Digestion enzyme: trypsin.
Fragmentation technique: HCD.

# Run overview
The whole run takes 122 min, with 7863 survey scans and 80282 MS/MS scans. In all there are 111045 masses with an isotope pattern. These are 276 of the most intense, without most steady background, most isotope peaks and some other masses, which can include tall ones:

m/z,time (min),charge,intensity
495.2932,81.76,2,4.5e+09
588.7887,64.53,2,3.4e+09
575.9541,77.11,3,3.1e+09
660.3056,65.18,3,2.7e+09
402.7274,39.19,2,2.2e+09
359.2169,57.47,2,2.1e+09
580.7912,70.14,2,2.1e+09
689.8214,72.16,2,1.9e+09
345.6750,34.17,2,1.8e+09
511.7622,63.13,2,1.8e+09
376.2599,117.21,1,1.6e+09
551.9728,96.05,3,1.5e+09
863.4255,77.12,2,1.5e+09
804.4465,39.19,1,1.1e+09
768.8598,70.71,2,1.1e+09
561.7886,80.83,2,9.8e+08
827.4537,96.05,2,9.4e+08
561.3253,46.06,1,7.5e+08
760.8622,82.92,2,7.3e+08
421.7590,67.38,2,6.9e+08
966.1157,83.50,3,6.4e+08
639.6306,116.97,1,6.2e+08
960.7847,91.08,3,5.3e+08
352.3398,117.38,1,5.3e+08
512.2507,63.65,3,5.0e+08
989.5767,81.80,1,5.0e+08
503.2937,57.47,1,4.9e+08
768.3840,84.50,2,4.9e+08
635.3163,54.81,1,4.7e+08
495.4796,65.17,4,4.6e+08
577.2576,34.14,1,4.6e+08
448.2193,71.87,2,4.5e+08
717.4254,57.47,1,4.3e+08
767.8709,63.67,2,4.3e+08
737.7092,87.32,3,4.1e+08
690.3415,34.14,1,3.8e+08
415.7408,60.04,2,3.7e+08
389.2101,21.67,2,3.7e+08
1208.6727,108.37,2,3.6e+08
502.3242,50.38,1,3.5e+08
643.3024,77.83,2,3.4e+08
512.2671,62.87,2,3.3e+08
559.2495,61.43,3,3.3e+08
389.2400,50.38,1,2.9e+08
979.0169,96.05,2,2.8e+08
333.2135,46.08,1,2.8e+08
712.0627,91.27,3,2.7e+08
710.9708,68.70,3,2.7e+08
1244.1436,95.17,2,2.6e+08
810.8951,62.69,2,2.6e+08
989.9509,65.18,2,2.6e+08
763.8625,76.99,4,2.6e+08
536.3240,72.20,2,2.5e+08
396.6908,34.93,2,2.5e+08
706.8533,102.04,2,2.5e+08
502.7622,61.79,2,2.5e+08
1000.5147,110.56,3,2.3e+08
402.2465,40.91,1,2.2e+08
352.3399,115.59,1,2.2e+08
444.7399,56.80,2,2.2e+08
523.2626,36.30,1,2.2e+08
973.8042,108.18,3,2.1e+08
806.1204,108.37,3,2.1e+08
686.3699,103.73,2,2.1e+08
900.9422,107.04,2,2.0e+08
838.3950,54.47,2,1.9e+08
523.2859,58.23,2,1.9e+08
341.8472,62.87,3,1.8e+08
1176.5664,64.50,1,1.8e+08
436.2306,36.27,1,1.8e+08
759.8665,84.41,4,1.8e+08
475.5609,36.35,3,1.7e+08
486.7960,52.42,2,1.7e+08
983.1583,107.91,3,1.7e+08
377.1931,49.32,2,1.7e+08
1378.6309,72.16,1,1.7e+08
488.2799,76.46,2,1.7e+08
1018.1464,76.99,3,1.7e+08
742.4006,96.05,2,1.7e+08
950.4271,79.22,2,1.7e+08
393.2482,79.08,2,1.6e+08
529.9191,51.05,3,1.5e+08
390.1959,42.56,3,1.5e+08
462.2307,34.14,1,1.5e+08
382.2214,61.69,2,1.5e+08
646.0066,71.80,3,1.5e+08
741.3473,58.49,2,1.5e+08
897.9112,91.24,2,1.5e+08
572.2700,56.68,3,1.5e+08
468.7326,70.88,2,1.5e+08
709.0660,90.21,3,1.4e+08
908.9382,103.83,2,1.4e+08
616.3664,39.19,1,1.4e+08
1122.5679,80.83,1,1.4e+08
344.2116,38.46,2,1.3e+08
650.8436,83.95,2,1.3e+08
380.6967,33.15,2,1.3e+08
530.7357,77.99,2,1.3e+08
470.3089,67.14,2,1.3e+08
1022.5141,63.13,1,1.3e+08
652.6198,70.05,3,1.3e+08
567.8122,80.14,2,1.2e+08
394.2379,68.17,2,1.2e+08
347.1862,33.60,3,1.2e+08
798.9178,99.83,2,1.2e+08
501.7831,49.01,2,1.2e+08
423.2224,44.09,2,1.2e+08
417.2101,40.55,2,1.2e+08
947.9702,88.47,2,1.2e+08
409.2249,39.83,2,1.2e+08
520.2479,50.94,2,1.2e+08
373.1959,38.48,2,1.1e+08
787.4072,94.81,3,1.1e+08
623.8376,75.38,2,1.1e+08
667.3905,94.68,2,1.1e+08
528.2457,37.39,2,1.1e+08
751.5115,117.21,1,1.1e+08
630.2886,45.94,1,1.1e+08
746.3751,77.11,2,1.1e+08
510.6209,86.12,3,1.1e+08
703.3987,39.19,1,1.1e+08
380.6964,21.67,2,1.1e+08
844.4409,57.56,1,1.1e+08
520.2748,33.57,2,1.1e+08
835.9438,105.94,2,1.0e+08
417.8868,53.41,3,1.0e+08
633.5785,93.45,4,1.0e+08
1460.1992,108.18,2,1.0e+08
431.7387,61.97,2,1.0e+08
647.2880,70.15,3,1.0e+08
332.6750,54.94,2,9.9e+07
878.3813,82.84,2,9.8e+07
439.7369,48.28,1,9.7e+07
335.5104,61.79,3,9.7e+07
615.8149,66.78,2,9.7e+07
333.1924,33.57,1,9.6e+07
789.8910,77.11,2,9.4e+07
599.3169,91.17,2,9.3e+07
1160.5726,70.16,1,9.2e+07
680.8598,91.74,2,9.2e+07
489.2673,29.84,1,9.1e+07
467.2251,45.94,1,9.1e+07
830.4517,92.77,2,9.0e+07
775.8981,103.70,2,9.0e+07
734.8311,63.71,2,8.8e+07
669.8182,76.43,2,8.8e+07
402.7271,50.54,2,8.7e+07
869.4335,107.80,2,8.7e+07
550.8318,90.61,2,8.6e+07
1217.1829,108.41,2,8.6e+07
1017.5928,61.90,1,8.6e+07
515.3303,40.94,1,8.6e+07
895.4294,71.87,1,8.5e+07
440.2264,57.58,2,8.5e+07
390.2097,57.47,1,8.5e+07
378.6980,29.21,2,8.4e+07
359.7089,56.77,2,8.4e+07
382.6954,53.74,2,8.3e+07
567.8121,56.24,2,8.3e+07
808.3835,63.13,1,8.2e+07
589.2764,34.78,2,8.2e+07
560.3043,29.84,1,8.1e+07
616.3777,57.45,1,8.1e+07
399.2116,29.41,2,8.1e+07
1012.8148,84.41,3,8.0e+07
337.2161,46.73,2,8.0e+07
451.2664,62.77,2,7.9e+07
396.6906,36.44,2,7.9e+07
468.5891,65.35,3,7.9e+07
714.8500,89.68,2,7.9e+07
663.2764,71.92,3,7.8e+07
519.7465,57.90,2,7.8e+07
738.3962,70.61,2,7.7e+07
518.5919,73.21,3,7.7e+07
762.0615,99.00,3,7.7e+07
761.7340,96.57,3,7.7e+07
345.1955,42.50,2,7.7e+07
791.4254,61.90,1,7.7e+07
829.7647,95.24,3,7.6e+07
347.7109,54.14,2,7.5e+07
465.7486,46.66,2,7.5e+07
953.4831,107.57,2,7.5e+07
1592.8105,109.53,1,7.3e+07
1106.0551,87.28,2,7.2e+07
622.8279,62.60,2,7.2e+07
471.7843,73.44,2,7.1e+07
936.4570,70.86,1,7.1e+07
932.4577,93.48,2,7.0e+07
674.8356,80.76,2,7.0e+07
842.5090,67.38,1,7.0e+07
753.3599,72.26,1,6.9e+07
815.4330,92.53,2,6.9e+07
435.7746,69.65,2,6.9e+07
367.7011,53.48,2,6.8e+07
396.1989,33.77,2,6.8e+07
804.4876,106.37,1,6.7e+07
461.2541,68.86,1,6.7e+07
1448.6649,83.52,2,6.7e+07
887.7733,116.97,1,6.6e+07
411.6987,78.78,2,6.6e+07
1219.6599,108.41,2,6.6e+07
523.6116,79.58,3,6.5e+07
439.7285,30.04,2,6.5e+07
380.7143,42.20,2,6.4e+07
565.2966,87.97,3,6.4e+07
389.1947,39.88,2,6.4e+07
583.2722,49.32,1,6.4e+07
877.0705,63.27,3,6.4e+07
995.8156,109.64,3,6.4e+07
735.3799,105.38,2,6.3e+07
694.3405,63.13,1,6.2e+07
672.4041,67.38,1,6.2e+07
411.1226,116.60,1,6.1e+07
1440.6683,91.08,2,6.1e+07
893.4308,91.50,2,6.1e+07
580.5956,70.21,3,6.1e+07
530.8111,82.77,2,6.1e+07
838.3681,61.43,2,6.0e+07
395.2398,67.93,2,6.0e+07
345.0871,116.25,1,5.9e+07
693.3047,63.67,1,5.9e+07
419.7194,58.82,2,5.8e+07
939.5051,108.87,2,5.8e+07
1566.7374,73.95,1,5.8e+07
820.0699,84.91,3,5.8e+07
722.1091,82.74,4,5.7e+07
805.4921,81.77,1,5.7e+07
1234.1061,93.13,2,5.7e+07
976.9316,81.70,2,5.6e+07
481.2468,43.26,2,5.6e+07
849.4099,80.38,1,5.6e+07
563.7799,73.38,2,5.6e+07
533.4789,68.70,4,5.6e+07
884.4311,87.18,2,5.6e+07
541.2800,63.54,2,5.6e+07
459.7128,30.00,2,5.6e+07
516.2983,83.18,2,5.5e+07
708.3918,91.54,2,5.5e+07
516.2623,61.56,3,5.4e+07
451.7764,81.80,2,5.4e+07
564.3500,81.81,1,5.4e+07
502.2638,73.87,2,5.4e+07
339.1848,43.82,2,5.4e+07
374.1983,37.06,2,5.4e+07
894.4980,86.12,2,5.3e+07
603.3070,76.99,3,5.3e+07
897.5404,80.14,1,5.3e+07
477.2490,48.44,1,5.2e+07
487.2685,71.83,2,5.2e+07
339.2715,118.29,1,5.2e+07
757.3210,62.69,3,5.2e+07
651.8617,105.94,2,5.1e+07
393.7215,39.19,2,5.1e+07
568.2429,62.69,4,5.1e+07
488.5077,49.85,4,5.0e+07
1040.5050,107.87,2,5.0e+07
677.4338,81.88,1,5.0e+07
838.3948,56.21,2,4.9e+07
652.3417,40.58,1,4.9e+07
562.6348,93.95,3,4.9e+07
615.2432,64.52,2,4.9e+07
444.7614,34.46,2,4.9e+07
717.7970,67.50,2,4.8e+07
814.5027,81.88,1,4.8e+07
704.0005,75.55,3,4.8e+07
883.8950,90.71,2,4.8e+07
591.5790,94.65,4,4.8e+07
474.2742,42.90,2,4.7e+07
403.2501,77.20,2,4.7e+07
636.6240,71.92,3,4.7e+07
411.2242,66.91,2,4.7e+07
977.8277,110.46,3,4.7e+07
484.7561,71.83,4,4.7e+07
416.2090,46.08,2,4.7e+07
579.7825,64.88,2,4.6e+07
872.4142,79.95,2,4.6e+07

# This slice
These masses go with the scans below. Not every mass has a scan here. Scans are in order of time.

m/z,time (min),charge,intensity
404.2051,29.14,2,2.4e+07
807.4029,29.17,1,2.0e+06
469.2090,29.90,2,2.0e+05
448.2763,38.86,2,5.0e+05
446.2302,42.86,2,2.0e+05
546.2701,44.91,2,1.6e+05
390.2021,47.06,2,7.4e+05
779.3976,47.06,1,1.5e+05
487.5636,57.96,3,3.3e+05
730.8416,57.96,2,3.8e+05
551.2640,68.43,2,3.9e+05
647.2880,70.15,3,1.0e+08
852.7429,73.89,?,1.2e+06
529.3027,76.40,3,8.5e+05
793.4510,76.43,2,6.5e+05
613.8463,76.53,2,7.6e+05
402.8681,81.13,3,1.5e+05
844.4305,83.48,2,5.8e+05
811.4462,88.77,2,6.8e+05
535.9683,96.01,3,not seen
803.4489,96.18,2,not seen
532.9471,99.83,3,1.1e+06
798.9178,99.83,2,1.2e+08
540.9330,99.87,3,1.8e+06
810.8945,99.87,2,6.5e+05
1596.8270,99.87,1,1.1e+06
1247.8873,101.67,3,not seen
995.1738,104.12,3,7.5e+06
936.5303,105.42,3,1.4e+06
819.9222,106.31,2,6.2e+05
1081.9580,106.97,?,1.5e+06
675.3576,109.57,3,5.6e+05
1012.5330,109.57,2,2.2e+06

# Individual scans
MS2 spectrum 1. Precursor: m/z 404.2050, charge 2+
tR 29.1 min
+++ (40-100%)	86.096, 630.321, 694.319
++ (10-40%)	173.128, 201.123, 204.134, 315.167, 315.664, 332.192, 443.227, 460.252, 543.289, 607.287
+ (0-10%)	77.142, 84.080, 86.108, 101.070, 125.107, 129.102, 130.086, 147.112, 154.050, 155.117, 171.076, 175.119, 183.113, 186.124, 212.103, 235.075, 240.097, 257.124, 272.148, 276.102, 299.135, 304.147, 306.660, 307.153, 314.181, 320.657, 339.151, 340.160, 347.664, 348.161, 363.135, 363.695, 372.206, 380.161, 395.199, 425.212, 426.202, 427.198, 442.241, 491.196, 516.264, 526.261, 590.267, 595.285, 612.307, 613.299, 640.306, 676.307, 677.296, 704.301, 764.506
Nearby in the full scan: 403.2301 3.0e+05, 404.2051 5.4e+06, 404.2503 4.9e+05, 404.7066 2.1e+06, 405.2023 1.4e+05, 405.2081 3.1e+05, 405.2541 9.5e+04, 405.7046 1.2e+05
Matched peaks: 147.112 y1; 204.134 y2; 332.192 y3; 460.252 y4; 607.287 y5; 304.147 y5^2; 694.319 y6; 347.664 y6^2; 201.123 b2; 348.161 b3; 129.102 y1-H2O; 130.086 y1-NH3; 186.124 y2-H2O; 314.181 y3-H2O; 315.167 y3-NH3; 442.241 y4-H2O; 443.227 y4-NH3; 543.289 y5-CH4SO; 272.148 y5-CH4SO^2; 630.321 y6-CH4SO; 676.307 y6-H2O; 677.296 y6-NH3; 315.664 y6-CH4SO^2; 339.151 y6-NH3^2; 183.113 b2-H2O; 173.128 a2; 372.206 p-CH4SO^2; 395.199 p-H2O^2; 235.075 int(SM(ox)); 257.124 int(QQ); 276.102 int(M(ox)Q); 363.135 int(SM(ox)Q); 491.196 int(SM(ox)QQ); 84.080 Imm-K-NH3; 86.096 Imm-L/I; 101.070 Imm-Q
Shortlist:
  LSM(ox)QQGK: firm, 99%

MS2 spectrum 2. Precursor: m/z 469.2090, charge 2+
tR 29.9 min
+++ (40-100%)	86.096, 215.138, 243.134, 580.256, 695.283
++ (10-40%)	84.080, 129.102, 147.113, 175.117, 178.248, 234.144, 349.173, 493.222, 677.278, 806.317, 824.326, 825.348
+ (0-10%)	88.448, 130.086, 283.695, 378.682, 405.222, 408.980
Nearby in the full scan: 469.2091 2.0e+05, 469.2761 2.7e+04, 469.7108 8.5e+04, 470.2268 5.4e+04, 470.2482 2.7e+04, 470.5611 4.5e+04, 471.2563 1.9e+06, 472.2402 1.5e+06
Matched peaks: 147.113 y1; 234.144 y2; 349.173 y3; 493.222 y5; 580.256 y6; 695.283 y7; 824.326 y8; 243.134 b2; 129.102 y1-H2O; 130.086 y1-NH3; 677.278 y7-H2O; 806.317 y8-H2O; 215.138 a2; 84.080 Imm-K-NH3; 86.096 Imm-L/I
Shortlist:
  LEDSGSDSK: firm, 99%

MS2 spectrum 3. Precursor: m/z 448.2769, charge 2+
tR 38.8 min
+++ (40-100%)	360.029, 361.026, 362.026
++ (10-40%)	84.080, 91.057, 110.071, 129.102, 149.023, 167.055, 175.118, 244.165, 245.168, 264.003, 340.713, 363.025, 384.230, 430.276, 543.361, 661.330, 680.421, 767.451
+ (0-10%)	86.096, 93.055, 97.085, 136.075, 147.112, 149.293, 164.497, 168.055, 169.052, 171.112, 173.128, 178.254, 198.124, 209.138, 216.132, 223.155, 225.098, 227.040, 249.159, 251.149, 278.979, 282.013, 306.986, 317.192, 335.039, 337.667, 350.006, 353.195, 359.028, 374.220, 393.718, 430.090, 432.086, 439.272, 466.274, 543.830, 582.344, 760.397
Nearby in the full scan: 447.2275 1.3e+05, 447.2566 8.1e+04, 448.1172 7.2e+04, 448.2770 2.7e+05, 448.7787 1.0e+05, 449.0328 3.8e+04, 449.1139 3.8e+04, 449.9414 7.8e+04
Matched peaks: 175.118 y1; 317.192 y3; 430.276 y4; 543.361 y5; 680.421 y6; 340.713 y6^2; 767.451 y7; 384.230 y7^2; 216.132 b2; 353.195 b3; 466.274 b4; 198.124 b2-H2O; 439.272 p-H2O^2; 84.080 Imm-K-NH3; 86.096 Imm-L/I; 110.071 Imm-H
Shortlist:
  KSHILAAR: firm, 99%

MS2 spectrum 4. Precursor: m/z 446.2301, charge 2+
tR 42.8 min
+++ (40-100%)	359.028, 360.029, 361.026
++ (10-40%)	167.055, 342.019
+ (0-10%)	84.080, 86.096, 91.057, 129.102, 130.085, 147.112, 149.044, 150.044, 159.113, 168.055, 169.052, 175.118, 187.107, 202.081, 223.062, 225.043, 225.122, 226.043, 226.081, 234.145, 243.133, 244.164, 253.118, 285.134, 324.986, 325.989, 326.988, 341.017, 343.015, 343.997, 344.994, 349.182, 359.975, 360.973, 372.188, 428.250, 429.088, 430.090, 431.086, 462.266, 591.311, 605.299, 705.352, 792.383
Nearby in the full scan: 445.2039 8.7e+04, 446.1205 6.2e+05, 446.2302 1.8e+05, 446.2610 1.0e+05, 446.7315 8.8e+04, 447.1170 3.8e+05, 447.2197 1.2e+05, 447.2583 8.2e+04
Matched peaks: 175.118 y1; 349.182 y3; 462.266 y4; 591.311 y5; 705.352 y6; 792.383 y7; 187.107 b2; 159.113 a2; 86.096 Imm-L/I
Shortlist:
  VSNEISSR: good, 90%

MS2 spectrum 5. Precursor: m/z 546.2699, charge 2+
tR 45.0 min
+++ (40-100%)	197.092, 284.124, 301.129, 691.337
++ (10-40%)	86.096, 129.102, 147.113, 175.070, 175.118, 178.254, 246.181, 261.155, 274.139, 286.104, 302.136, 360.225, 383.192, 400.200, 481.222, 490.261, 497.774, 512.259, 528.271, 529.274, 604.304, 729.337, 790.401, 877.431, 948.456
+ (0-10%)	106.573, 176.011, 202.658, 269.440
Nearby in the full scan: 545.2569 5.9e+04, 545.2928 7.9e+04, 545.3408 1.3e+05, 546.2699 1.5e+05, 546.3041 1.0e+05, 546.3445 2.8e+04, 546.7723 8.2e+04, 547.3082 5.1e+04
Matched peaks: 147.113 y1; 261.155 y2; 490.261 y4; 604.304 y5; 691.337 y6; 790.401 y7; 877.431 y8; 302.136 b3; 129.102 y1-H2O; 197.092 b2-H2O; 284.124 b3-H2O; 383.192 b4-H2O; 274.139 a3
Shortlist:
  (ac)-TASVSNTQNK: firm, 99%

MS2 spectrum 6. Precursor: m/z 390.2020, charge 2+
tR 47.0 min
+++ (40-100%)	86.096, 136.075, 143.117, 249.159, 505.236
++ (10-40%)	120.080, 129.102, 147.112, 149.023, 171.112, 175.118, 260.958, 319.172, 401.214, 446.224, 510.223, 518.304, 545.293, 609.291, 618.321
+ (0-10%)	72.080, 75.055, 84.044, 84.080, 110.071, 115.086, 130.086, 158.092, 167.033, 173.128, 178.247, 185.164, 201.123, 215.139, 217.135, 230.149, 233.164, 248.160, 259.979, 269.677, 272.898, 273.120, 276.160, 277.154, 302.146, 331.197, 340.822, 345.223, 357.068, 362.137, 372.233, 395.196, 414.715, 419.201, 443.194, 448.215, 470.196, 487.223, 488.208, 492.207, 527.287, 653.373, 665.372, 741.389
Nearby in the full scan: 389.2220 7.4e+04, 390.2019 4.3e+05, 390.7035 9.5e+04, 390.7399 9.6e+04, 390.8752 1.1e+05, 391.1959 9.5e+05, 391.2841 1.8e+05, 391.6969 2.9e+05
Matched peaks: 147.112 y1; 248.160 y2; 395.196 y3; 510.223 y4; 609.291 y5; 171.112 b2; 129.102 y1-H2O; 130.086 y1-NH3; 230.149 y2-H2O; 331.197 y3-CH4SO; 446.224 y4-CH4SO; 492.207 y4-H2O; 545.293 y5-CH4SO; 143.117 a2; 362.137 int(VDM(ox)); 72.080 Imm-V; 84.080 Imm-K-NH3; 86.096 Imm-L/I
Shortlist:
  GIVDM(ox)TK: firm, 99%

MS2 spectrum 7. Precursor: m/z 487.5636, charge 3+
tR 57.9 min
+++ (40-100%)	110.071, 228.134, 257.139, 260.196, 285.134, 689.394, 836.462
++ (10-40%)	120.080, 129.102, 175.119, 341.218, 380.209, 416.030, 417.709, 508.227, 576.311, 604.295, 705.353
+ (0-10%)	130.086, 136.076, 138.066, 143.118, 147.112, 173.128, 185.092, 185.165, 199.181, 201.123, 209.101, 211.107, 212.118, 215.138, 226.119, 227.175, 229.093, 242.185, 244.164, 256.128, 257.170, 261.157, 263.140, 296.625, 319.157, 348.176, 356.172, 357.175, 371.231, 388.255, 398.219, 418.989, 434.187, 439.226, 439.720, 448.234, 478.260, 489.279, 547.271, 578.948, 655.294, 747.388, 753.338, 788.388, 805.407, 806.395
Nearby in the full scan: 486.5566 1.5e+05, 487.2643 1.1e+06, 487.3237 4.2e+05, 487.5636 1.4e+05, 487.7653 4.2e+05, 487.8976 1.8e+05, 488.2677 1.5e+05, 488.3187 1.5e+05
Matched peaks: 147.112 y1; 319.157 y3; 434.187 y4; 547.271 y5; 604.295 y6; 705.353 y7; 806.395 y8; 209.101 b2; 508.227 b5; 655.294 b6; 129.102 y1-H2O; 130.086 y1-NH3; 788.388 y8-H2O; 110.071 Imm-H; 120.080 Imm-F
Shortlist:
  HAQGNFTTGIDGDK: firm, 99%

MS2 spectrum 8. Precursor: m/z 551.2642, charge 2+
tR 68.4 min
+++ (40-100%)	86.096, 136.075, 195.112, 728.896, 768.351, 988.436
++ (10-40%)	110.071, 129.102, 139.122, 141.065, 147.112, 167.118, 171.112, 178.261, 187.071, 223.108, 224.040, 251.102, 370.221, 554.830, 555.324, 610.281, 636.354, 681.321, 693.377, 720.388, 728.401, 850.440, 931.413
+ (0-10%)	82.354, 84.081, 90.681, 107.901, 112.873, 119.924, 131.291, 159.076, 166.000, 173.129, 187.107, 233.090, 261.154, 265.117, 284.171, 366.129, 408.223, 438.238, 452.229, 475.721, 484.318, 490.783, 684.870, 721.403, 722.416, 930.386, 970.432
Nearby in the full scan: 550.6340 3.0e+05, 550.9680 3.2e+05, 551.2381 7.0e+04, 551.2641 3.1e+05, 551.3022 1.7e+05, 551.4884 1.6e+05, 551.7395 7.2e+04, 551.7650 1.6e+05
Matched peaks: 147.112 y1; 261.154 y2; 408.223 y3; 610.281 y5; 681.321 y6; 768.351 y7; 931.413 y8; 988.436 y9; 171.112 b2; 129.102 y1-H2O; 970.432 y9-H2O; 141.065 int(SA-H2O); 159.076 int(SA); 223.108 int(YS-CO); 233.090 int(YS-H2O); 251.102 int(YS); 84.081 Imm-K-NH3; 86.096 Imm-L/I; 136.075 Imm-Y
Shortlist:
  IGYSASDFNK: firm, 99%

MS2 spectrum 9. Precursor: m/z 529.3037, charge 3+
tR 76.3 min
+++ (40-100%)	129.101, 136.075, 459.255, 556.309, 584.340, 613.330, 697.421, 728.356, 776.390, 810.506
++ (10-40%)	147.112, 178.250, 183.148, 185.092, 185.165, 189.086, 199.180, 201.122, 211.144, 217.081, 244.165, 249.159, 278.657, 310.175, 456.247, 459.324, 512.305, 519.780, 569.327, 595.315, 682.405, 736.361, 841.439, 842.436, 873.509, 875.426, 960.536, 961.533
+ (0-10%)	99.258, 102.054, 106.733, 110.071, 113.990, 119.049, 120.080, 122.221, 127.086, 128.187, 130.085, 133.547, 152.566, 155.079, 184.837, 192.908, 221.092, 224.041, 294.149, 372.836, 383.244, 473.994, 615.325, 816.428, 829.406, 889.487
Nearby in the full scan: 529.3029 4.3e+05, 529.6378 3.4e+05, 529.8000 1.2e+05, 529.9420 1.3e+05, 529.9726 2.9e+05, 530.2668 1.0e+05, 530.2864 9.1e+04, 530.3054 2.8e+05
Matched peaks: 147.112 y1; 459.255 y5; 556.309 y6; 278.657 y6^2; 613.330 y7; 776.390 y8; 584.340 b6; 697.421 b7; 810.506 b8; 129.101 y1-H2O; 130.085 y1-NH3; 595.315 y7-H2O; 310.175 b3-NH3; 189.086 int(TS); 221.092 int(YG); 456.247 int(PTSGI); 569.327 int(PTSGIL); 136.075 Imm-Y
Shortlist:
  KPTSGILLYGPPGTGK: good, 90%

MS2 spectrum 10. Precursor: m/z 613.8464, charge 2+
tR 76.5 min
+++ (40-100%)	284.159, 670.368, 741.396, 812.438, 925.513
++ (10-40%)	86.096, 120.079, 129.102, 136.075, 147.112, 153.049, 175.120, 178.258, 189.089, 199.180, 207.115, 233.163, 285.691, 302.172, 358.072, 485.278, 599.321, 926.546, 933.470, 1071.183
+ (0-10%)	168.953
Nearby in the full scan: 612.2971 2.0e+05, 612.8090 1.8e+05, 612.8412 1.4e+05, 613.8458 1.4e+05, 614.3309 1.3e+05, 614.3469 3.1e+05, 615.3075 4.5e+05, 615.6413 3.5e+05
Matched peaks: 175.120 y1; 485.278 y5; 599.321 y6; 670.368 y7; 741.396 y8; 812.438 y9; 925.513 y10; 189.089 b2; 302.172 b3; 284.159 b3-H2O; 86.096 Imm-L/I
Shortlist:
  TSILAAANPVGGR: firm, 99%

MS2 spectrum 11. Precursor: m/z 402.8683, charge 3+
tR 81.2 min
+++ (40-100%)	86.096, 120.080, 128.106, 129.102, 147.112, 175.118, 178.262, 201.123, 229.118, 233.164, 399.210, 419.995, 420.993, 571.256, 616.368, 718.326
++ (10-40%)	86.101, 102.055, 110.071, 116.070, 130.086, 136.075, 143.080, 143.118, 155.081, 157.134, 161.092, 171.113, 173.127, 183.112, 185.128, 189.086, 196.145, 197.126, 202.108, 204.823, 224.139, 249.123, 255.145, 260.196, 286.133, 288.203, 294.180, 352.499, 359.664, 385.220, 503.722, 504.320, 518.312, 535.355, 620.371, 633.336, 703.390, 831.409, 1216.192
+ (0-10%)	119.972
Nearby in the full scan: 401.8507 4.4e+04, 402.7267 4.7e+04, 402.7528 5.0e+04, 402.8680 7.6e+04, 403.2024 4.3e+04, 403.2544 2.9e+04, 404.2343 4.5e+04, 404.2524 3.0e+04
Matched peaks: 175.118 y1; 399.210 y3; 571.256 y5; 286.133 y5^2; 718.326 y6; 359.664 y6^2; 831.409 y7; 229.118 b2; 201.123 a2; 86.096 Imm-L/I; 102.055 Imm-E; 110.071 Imm-H; 120.080 Imm-F
Shortlist:
  VEFIFGDHSR: firm, 99%

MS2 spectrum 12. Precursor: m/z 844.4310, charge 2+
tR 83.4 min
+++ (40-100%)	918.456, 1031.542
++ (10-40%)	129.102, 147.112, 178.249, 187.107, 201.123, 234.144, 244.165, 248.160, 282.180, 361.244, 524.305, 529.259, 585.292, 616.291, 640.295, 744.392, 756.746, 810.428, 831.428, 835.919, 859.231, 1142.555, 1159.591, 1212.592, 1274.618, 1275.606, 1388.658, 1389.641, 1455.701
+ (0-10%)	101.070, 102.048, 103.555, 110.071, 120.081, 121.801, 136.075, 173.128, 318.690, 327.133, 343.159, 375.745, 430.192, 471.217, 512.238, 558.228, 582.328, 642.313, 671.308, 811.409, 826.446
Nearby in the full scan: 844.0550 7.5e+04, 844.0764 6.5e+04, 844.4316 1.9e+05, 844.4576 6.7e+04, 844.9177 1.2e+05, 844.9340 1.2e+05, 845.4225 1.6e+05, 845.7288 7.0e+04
Matched peaks: 147.112 y1; 248.160 y2; 361.244 y3; 524.305 y4; 744.392 y6; 831.428 y7; 918.456 y8; 1031.542 y9; 1159.591 y10; 1274.618 y11; 1388.658 y12; 187.107 b2; 529.259 b5; 129.102 y1-H2O; 1142.555 y10-NH3; 282.180 b3-H2O; 512.238 b5-NH3; 640.295 b6-NH3; 835.919 p-NH3^2; 173.128 int(SL-CO); 201.123 int(SL); 327.133 int(YY); 343.159 int(LND); 430.192 int(SLND); 471.217 int(LNDQ); 101.070 Imm-Q; 136.075 Imm-Y
Shortlist:
  VSLNDQISSGYYITK: firm, 99%

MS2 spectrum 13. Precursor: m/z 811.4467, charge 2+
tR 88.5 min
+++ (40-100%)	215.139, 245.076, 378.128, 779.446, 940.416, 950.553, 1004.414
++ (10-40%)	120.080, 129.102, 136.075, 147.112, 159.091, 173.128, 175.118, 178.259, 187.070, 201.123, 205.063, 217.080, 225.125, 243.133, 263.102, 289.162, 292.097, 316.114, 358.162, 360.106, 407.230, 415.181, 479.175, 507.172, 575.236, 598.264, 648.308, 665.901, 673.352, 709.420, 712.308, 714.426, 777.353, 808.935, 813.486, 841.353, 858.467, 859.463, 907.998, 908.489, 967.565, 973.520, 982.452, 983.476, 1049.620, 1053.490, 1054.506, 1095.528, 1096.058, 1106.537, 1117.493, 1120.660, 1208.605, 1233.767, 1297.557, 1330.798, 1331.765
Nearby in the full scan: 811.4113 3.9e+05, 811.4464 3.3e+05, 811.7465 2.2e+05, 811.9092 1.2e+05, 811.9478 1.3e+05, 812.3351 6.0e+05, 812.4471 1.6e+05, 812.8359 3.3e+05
Matched peaks: 175.118 y1; 289.162 y3; 714.426 y7; 813.486 y8; 950.553 y9; 1049.620 y10; 1120.660 y11; 1330.798 y13; 665.901 y13^2; 709.420 y14^2; 205.063 b2; 292.097 b3; 779.446 p-CH4SO^2
Shortlist:
  GM(ox)SPLAVHVVNVLGGR: firm, 99%
Further peaks fit a co-eluting peptide: FDDEIYENFM(ox)ER, charge 2, m/z 812.34; its peaks: 263.102 b2; 378.128 b3; 507.172 b4; 598.264 y4; 712.308 y5; 841.353 y6; 1004.414 y7; 1117.493 y8

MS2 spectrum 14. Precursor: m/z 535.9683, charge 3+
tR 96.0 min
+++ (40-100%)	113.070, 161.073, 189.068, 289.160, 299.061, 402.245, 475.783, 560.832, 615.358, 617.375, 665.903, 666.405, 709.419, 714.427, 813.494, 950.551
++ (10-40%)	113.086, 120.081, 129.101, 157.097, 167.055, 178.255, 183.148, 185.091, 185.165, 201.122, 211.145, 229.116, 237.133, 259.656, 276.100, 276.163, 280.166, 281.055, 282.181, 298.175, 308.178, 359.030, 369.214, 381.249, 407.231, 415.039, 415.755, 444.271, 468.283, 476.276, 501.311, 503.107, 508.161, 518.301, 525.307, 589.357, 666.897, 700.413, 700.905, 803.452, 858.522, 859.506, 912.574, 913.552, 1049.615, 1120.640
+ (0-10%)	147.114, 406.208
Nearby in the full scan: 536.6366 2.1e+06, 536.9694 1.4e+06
Relative to scan 13, the neutral mass is about 16.00 Da lighter. Shared peaks include that scan's y3, y7, y8, y9, y10, y11, y13^2 and y14^2. Shifted by that mass: that scan's b2 to 189.068, b3 to 276.100.
Matched peaks: 289.160 y3; 402.245 y4; 501.311 y5; 615.358 y6; 308.178 y6^2; 714.427 y7; 813.494 y8; 950.551 y9; 475.783 y9^2; 1049.615 y10; 525.307 y10^2; 1120.640 y11; 560.832 y11^2; 617.375 y12^2; 665.903 y13^2; 444.271 y13^3; 709.419 y14^2; 189.068 b2; 276.100 b3; 700.413 y14-H2O^2; 700.905 y14-NH3^2; 161.073 a2; 803.452 p^2; 157.097 int(SP-CO); 183.148 int(PL-CO); 185.091 int(SP); 211.145 int(PL); 237.133 int(VH); 280.166 int(SPL-H2O); 282.181 int(PLA); 298.175 int(SPL); 369.214 int(SPLA); 381.249 int(PLAV); 666.405 y13^2 M+1
Shortlist:
  GMSPLAVHVVNVLGGR: firm, 99%

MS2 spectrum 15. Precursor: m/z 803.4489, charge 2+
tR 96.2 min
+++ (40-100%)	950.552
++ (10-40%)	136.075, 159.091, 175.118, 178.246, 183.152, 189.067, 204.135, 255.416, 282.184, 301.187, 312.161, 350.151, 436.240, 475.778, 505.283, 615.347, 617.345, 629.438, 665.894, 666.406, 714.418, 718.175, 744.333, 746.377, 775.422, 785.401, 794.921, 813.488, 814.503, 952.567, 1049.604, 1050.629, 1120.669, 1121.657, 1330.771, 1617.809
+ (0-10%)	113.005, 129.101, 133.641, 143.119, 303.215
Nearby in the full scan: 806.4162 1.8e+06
Same neutral mass as scan 14, at another charge and at about the same time. The peaks in common include scan 14's b2, y6, y7, y8, y9, y9^2, y10 and y13^2.
Matched peaks: 175.118 y1; 615.347 y6; 714.418 y7; 813.488 y8; 950.552 y9; 475.778 y9^2; 1049.604 y10; 1120.669 y11; 1330.771 y13; 665.894 y13^2; 189.067 b2; 794.921 p-NH3^2
Shortlist:
  GMSPLAVHVVNVLGGR: firm, 99%

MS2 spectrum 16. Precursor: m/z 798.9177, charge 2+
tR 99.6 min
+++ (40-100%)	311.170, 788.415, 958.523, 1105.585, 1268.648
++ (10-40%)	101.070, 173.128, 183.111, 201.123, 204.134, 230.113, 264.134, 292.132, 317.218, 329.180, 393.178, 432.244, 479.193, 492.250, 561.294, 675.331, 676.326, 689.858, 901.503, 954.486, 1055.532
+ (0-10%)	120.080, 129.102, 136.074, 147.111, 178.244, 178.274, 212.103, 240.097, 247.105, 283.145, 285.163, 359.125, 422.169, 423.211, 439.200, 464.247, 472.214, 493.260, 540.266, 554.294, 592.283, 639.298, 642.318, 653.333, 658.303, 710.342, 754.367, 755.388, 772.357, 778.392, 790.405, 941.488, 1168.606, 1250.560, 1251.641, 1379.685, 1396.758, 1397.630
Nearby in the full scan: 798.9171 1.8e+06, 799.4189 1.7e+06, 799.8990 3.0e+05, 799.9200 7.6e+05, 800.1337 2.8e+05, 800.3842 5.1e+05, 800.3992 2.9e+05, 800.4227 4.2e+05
Matched peaks: 147.111 y1; 204.134 y2; 317.218 y3; 432.244 y4; 561.294 y5; 675.331 y6; 788.415 y7; 901.503 y8; 958.523 y9; 1105.585 y10; 1268.648 y11; 201.123 b2; 329.180 b3; 492.250 b4; 129.102 y1-H2O; 658.303 y6-NH3; 941.488 y9-NH3; 1251.641 y11-NH3; 1379.685 y12-NH3; 689.858 y12-H2O^2; 183.111 b2-H2O; 311.170 b3-H2O; 173.128 a2; 464.247 a4; 790.405 p-NH3^2; 212.103 int(TQ-H2O); 230.113 int(TQ); 264.134 int(QY-CO); 292.132 int(QY); 393.178 int(TQY); 439.200 int(QYF); 101.070 Imm-Q; 120.080 Imm-F; 136.074 Imm-Y
Shortlist:
  VTQYFGLLNEDLGK: firm, 99%

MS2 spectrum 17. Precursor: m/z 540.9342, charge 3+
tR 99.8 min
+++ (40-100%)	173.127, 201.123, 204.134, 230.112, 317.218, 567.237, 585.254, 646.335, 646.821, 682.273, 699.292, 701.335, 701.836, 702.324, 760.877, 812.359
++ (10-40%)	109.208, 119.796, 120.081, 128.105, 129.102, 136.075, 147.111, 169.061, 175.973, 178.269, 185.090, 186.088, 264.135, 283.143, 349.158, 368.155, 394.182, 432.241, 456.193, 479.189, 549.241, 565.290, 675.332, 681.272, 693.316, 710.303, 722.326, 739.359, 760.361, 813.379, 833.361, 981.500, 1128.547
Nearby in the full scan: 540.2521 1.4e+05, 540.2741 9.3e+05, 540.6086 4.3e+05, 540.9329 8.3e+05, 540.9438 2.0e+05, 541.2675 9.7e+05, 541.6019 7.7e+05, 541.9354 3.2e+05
Against scan 16, the neutral mass is about 23.96 Da heavier. Recurring here: scan 16's b2, y1, y2, y3 and y4. Shifted by that mass: scan 16's y5 to 585.254, y6 to 699.292, y7 to 812.359.
Matched peaks: 147.111 y1; 204.134 y2; 317.218 y3; 432.241 y4; 585.254 y5; 699.292 y6; 812.359 y7; 646.821 y11^2; 201.123 b2; 129.102 y1-H2O; 567.237 y5-H2O; 681.272 y6-H2O; 682.273 y6-NH3; 701.836 y12-H2O^2; 702.324 y12-NH3^2; 173.127 a2; 230.112 int(TQ); 120.081 Imm-F; 136.075 Imm-Y
Shortlist:
  VTQYFGLLNEDLGK, carrying an aluminium ion in place of three protons (+23.958 Da) at an undetermined site: good, 90%

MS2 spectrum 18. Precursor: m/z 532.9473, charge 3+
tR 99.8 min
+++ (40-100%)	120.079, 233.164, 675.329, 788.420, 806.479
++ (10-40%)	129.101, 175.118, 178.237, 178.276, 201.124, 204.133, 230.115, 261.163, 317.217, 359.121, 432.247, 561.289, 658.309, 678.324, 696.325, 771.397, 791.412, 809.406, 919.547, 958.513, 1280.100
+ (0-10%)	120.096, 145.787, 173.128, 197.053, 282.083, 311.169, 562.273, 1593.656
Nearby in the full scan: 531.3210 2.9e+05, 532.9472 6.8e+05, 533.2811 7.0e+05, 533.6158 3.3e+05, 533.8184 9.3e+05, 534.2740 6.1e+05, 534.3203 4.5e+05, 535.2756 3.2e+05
The same neutral mass as scan 16, in a different charge state and at about the same time. Shared peaks include that scan's b2, y2, y3, y4, y5, y6, y7 and y9.
Matched peaks: 204.133 y2; 317.217 y3; 432.247 y4; 561.289 y5; 675.329 y6; 788.420 y7; 958.513 y9; 201.124 b2; 696.325 b6; 809.406 b7; 129.101 y1-H2O; 658.309 y6-NH3; 771.397 y7-NH3; 311.169 b3-H2O; 678.324 b6-H2O; 791.412 b7-H2O; 173.128 a2; 230.115 int(TQ); 359.121 int(NED); 120.079 Imm-F
Shortlist:
  VTQYFGLLNEDLGK: firm, 99%

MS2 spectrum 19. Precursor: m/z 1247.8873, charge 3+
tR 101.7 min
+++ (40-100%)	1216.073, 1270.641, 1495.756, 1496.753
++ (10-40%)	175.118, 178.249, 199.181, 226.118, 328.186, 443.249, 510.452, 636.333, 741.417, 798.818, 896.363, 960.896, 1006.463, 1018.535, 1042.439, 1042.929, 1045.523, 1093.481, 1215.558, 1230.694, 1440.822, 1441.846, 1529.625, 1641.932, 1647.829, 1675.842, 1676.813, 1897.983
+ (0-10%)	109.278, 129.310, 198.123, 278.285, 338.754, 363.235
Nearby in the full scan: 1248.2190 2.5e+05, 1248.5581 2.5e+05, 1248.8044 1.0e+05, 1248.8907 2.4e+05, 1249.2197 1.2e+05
Matched peaks: 175.118 y1; 1045.523 y8; 1270.641 y10; 1495.756 y12; 443.249 b4; 960.896 b16^2; 1042.439 b17^2; 199.181 a2; 1496.753 y12 M+1
Shortlist:
  LIESIENDEHHEDEDDYYPQPQEWEAELLR: tentative, 60%

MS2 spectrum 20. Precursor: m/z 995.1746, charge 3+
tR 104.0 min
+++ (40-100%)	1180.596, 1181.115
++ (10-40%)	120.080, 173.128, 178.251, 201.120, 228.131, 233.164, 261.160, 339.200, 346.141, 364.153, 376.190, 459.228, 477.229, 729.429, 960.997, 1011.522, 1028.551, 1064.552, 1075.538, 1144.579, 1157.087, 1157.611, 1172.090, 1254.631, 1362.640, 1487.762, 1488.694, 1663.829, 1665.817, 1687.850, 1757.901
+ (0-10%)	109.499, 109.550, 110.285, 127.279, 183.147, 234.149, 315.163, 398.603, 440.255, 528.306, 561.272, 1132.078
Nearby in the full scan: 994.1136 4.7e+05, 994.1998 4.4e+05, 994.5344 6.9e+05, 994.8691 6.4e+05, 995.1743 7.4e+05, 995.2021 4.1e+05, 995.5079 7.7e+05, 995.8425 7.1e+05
Matched peaks: 729.429 y6; 1487.762 y13; 1757.901 y16; 960.997 y17^2; 1011.522 y18^2; 1075.538 y19^2; 1132.078 y20^2; 1180.596 y21^2; 261.160 b2; 376.190 b3; 477.229 b4; 1172.090 y21-NH3^2; 459.228 b4-H2O; 233.164 a2; 339.200 int(PLQ); 346.141 int(FDT-H2O); 364.153 int(FDT); 120.080 Imm-F
Shortlist:
  IFDTFPLQTYAAQTDKDEAVALEIQR: good, 90%

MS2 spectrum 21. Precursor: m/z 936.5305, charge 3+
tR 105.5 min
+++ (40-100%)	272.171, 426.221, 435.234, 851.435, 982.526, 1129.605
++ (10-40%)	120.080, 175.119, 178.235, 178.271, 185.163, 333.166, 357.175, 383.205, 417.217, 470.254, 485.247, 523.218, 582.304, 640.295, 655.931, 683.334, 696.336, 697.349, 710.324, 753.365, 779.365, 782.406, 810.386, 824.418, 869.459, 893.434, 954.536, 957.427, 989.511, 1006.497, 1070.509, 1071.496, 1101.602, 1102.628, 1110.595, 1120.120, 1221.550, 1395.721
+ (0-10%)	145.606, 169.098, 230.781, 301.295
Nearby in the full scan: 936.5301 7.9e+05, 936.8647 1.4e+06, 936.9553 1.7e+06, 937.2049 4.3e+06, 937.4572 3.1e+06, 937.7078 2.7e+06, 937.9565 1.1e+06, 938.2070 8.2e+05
Matched peaks: -
Shortlist: no peptide assigned

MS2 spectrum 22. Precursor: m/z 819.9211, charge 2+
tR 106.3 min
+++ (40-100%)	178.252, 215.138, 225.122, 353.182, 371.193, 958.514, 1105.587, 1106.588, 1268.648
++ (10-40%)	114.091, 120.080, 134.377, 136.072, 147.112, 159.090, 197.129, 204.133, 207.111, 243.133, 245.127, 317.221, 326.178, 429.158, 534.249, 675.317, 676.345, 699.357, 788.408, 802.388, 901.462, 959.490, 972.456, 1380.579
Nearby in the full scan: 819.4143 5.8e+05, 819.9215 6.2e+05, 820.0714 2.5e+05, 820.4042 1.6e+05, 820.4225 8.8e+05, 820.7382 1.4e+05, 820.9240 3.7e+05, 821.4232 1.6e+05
Compared with scan 16, this peptide measures about 42.01 Da heavier. The peaks in common include that scan's y1, y2, y3, y7, y9, y10 and y11. Shifted by that mass: scan 16's b2 to 243.133, b3 to 371.193, b4 to 534.249.
Matched peaks: 147.112 y1; 204.133 y2; 317.221 y3; 788.408 y7; 958.514 y9; 1105.587 y10; 1268.648 y11; 243.133 b2; 371.193 b3; 534.249 b4; 225.122 b2-H2O; 353.182 b3-H2O; 114.091 a1; 215.138 a2; 120.080 Imm-F; 1106.588 y10 M+1
Shortlist:
  (ac)-VTQYFGLLNEDLGK: good, 90%

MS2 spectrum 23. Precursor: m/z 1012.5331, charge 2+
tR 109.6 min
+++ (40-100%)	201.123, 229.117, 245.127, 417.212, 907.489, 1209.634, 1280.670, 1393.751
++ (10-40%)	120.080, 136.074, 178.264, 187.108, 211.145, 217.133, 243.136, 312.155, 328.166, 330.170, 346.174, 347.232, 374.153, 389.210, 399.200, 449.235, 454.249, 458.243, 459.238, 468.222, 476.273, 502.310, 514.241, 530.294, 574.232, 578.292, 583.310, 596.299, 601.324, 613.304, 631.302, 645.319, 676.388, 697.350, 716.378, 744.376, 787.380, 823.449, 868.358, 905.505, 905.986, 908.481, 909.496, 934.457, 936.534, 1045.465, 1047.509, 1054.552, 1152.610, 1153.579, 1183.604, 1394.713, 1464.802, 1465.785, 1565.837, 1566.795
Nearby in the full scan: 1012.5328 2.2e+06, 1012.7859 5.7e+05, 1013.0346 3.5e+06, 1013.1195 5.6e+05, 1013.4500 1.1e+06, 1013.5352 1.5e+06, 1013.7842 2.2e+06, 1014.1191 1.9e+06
Matched peaks: 347.232 y3; 476.273 y4; 676.388 y6; 823.449 y7; 936.534 y8; 1152.610 y10; 1209.634 y11; 1280.670 y12; 1393.751 y13; 1464.802 y14; 1565.837 y15; 312.155 b3; 631.302 b6; 459.238 y4-NH3; 613.304 b6-H2O; 1183.604 b12-H2O; 187.108 a2; 328.166 int(PFT-H2O); 346.174 int(PFT); 417.212 int(PFTA); 530.294 int(PFTAI); 120.080 Imm-F
Shortlist:
  DVPFTAIAGSEIFSLELSK: firm, 99%

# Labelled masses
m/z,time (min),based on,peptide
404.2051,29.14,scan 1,LSM(ox)QQGK
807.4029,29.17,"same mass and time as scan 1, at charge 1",LSM(ox)QQGK
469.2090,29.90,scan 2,LEDSGSDSK
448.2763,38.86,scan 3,KSHILAAR
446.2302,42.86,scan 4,VSNEISSR
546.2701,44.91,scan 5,(ac)-TASVSNTQNK
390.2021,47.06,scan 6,GIVDM(ox)TK
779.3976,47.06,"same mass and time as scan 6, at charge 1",GIVDM(ox)TK
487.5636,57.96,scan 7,HAQGNFTTGIDGDK
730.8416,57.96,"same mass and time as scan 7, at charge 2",HAQGNFTTGIDGDK
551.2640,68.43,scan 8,IGYSASDFNK
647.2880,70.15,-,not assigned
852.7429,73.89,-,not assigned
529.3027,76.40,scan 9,KPTSGILLYGPPGTGK
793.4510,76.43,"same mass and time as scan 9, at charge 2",KPTSGILLYGPPGTGK
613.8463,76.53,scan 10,TSILAAANPVGGR
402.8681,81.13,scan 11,VEFIFGDHSR
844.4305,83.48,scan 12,VSLNDQISSGYYITK
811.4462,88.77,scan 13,GM(ox)SPLAVHVVNVLGGR
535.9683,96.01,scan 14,GMSPLAVHVVNVLGGR
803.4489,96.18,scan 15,GMSPLAVHVVNVLGGR
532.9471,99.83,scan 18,VTQYFGLLNEDLGK
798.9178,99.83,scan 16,VTQYFGLLNEDLGK
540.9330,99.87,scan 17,"VTQYFGLLNEDLGK, carrying an aluminium ion in place of three protons (+23.958 Da) at an undetermined site"
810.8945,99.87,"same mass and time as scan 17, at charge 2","VTQYFGLLNEDLGK plus an aluminium ion in place of three protons (+23.958 Da), site not determined"
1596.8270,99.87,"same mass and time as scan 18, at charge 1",VTQYFGLLNEDLGK
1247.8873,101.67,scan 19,LIESIENDEHHEDEDDYYPQPQEWEAELLR (uncertain)
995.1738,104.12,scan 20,IFDTFPLQTYAAQTDKDEAVALEIQR
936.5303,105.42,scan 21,not assigned
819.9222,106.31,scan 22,(ac)-VTQYFGLLNEDLGK
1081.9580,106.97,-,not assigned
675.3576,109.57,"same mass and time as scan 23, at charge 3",DVPFTAIAGSEIFSLELSK
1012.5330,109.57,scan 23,DVPFTAIAGSEIFSLELSK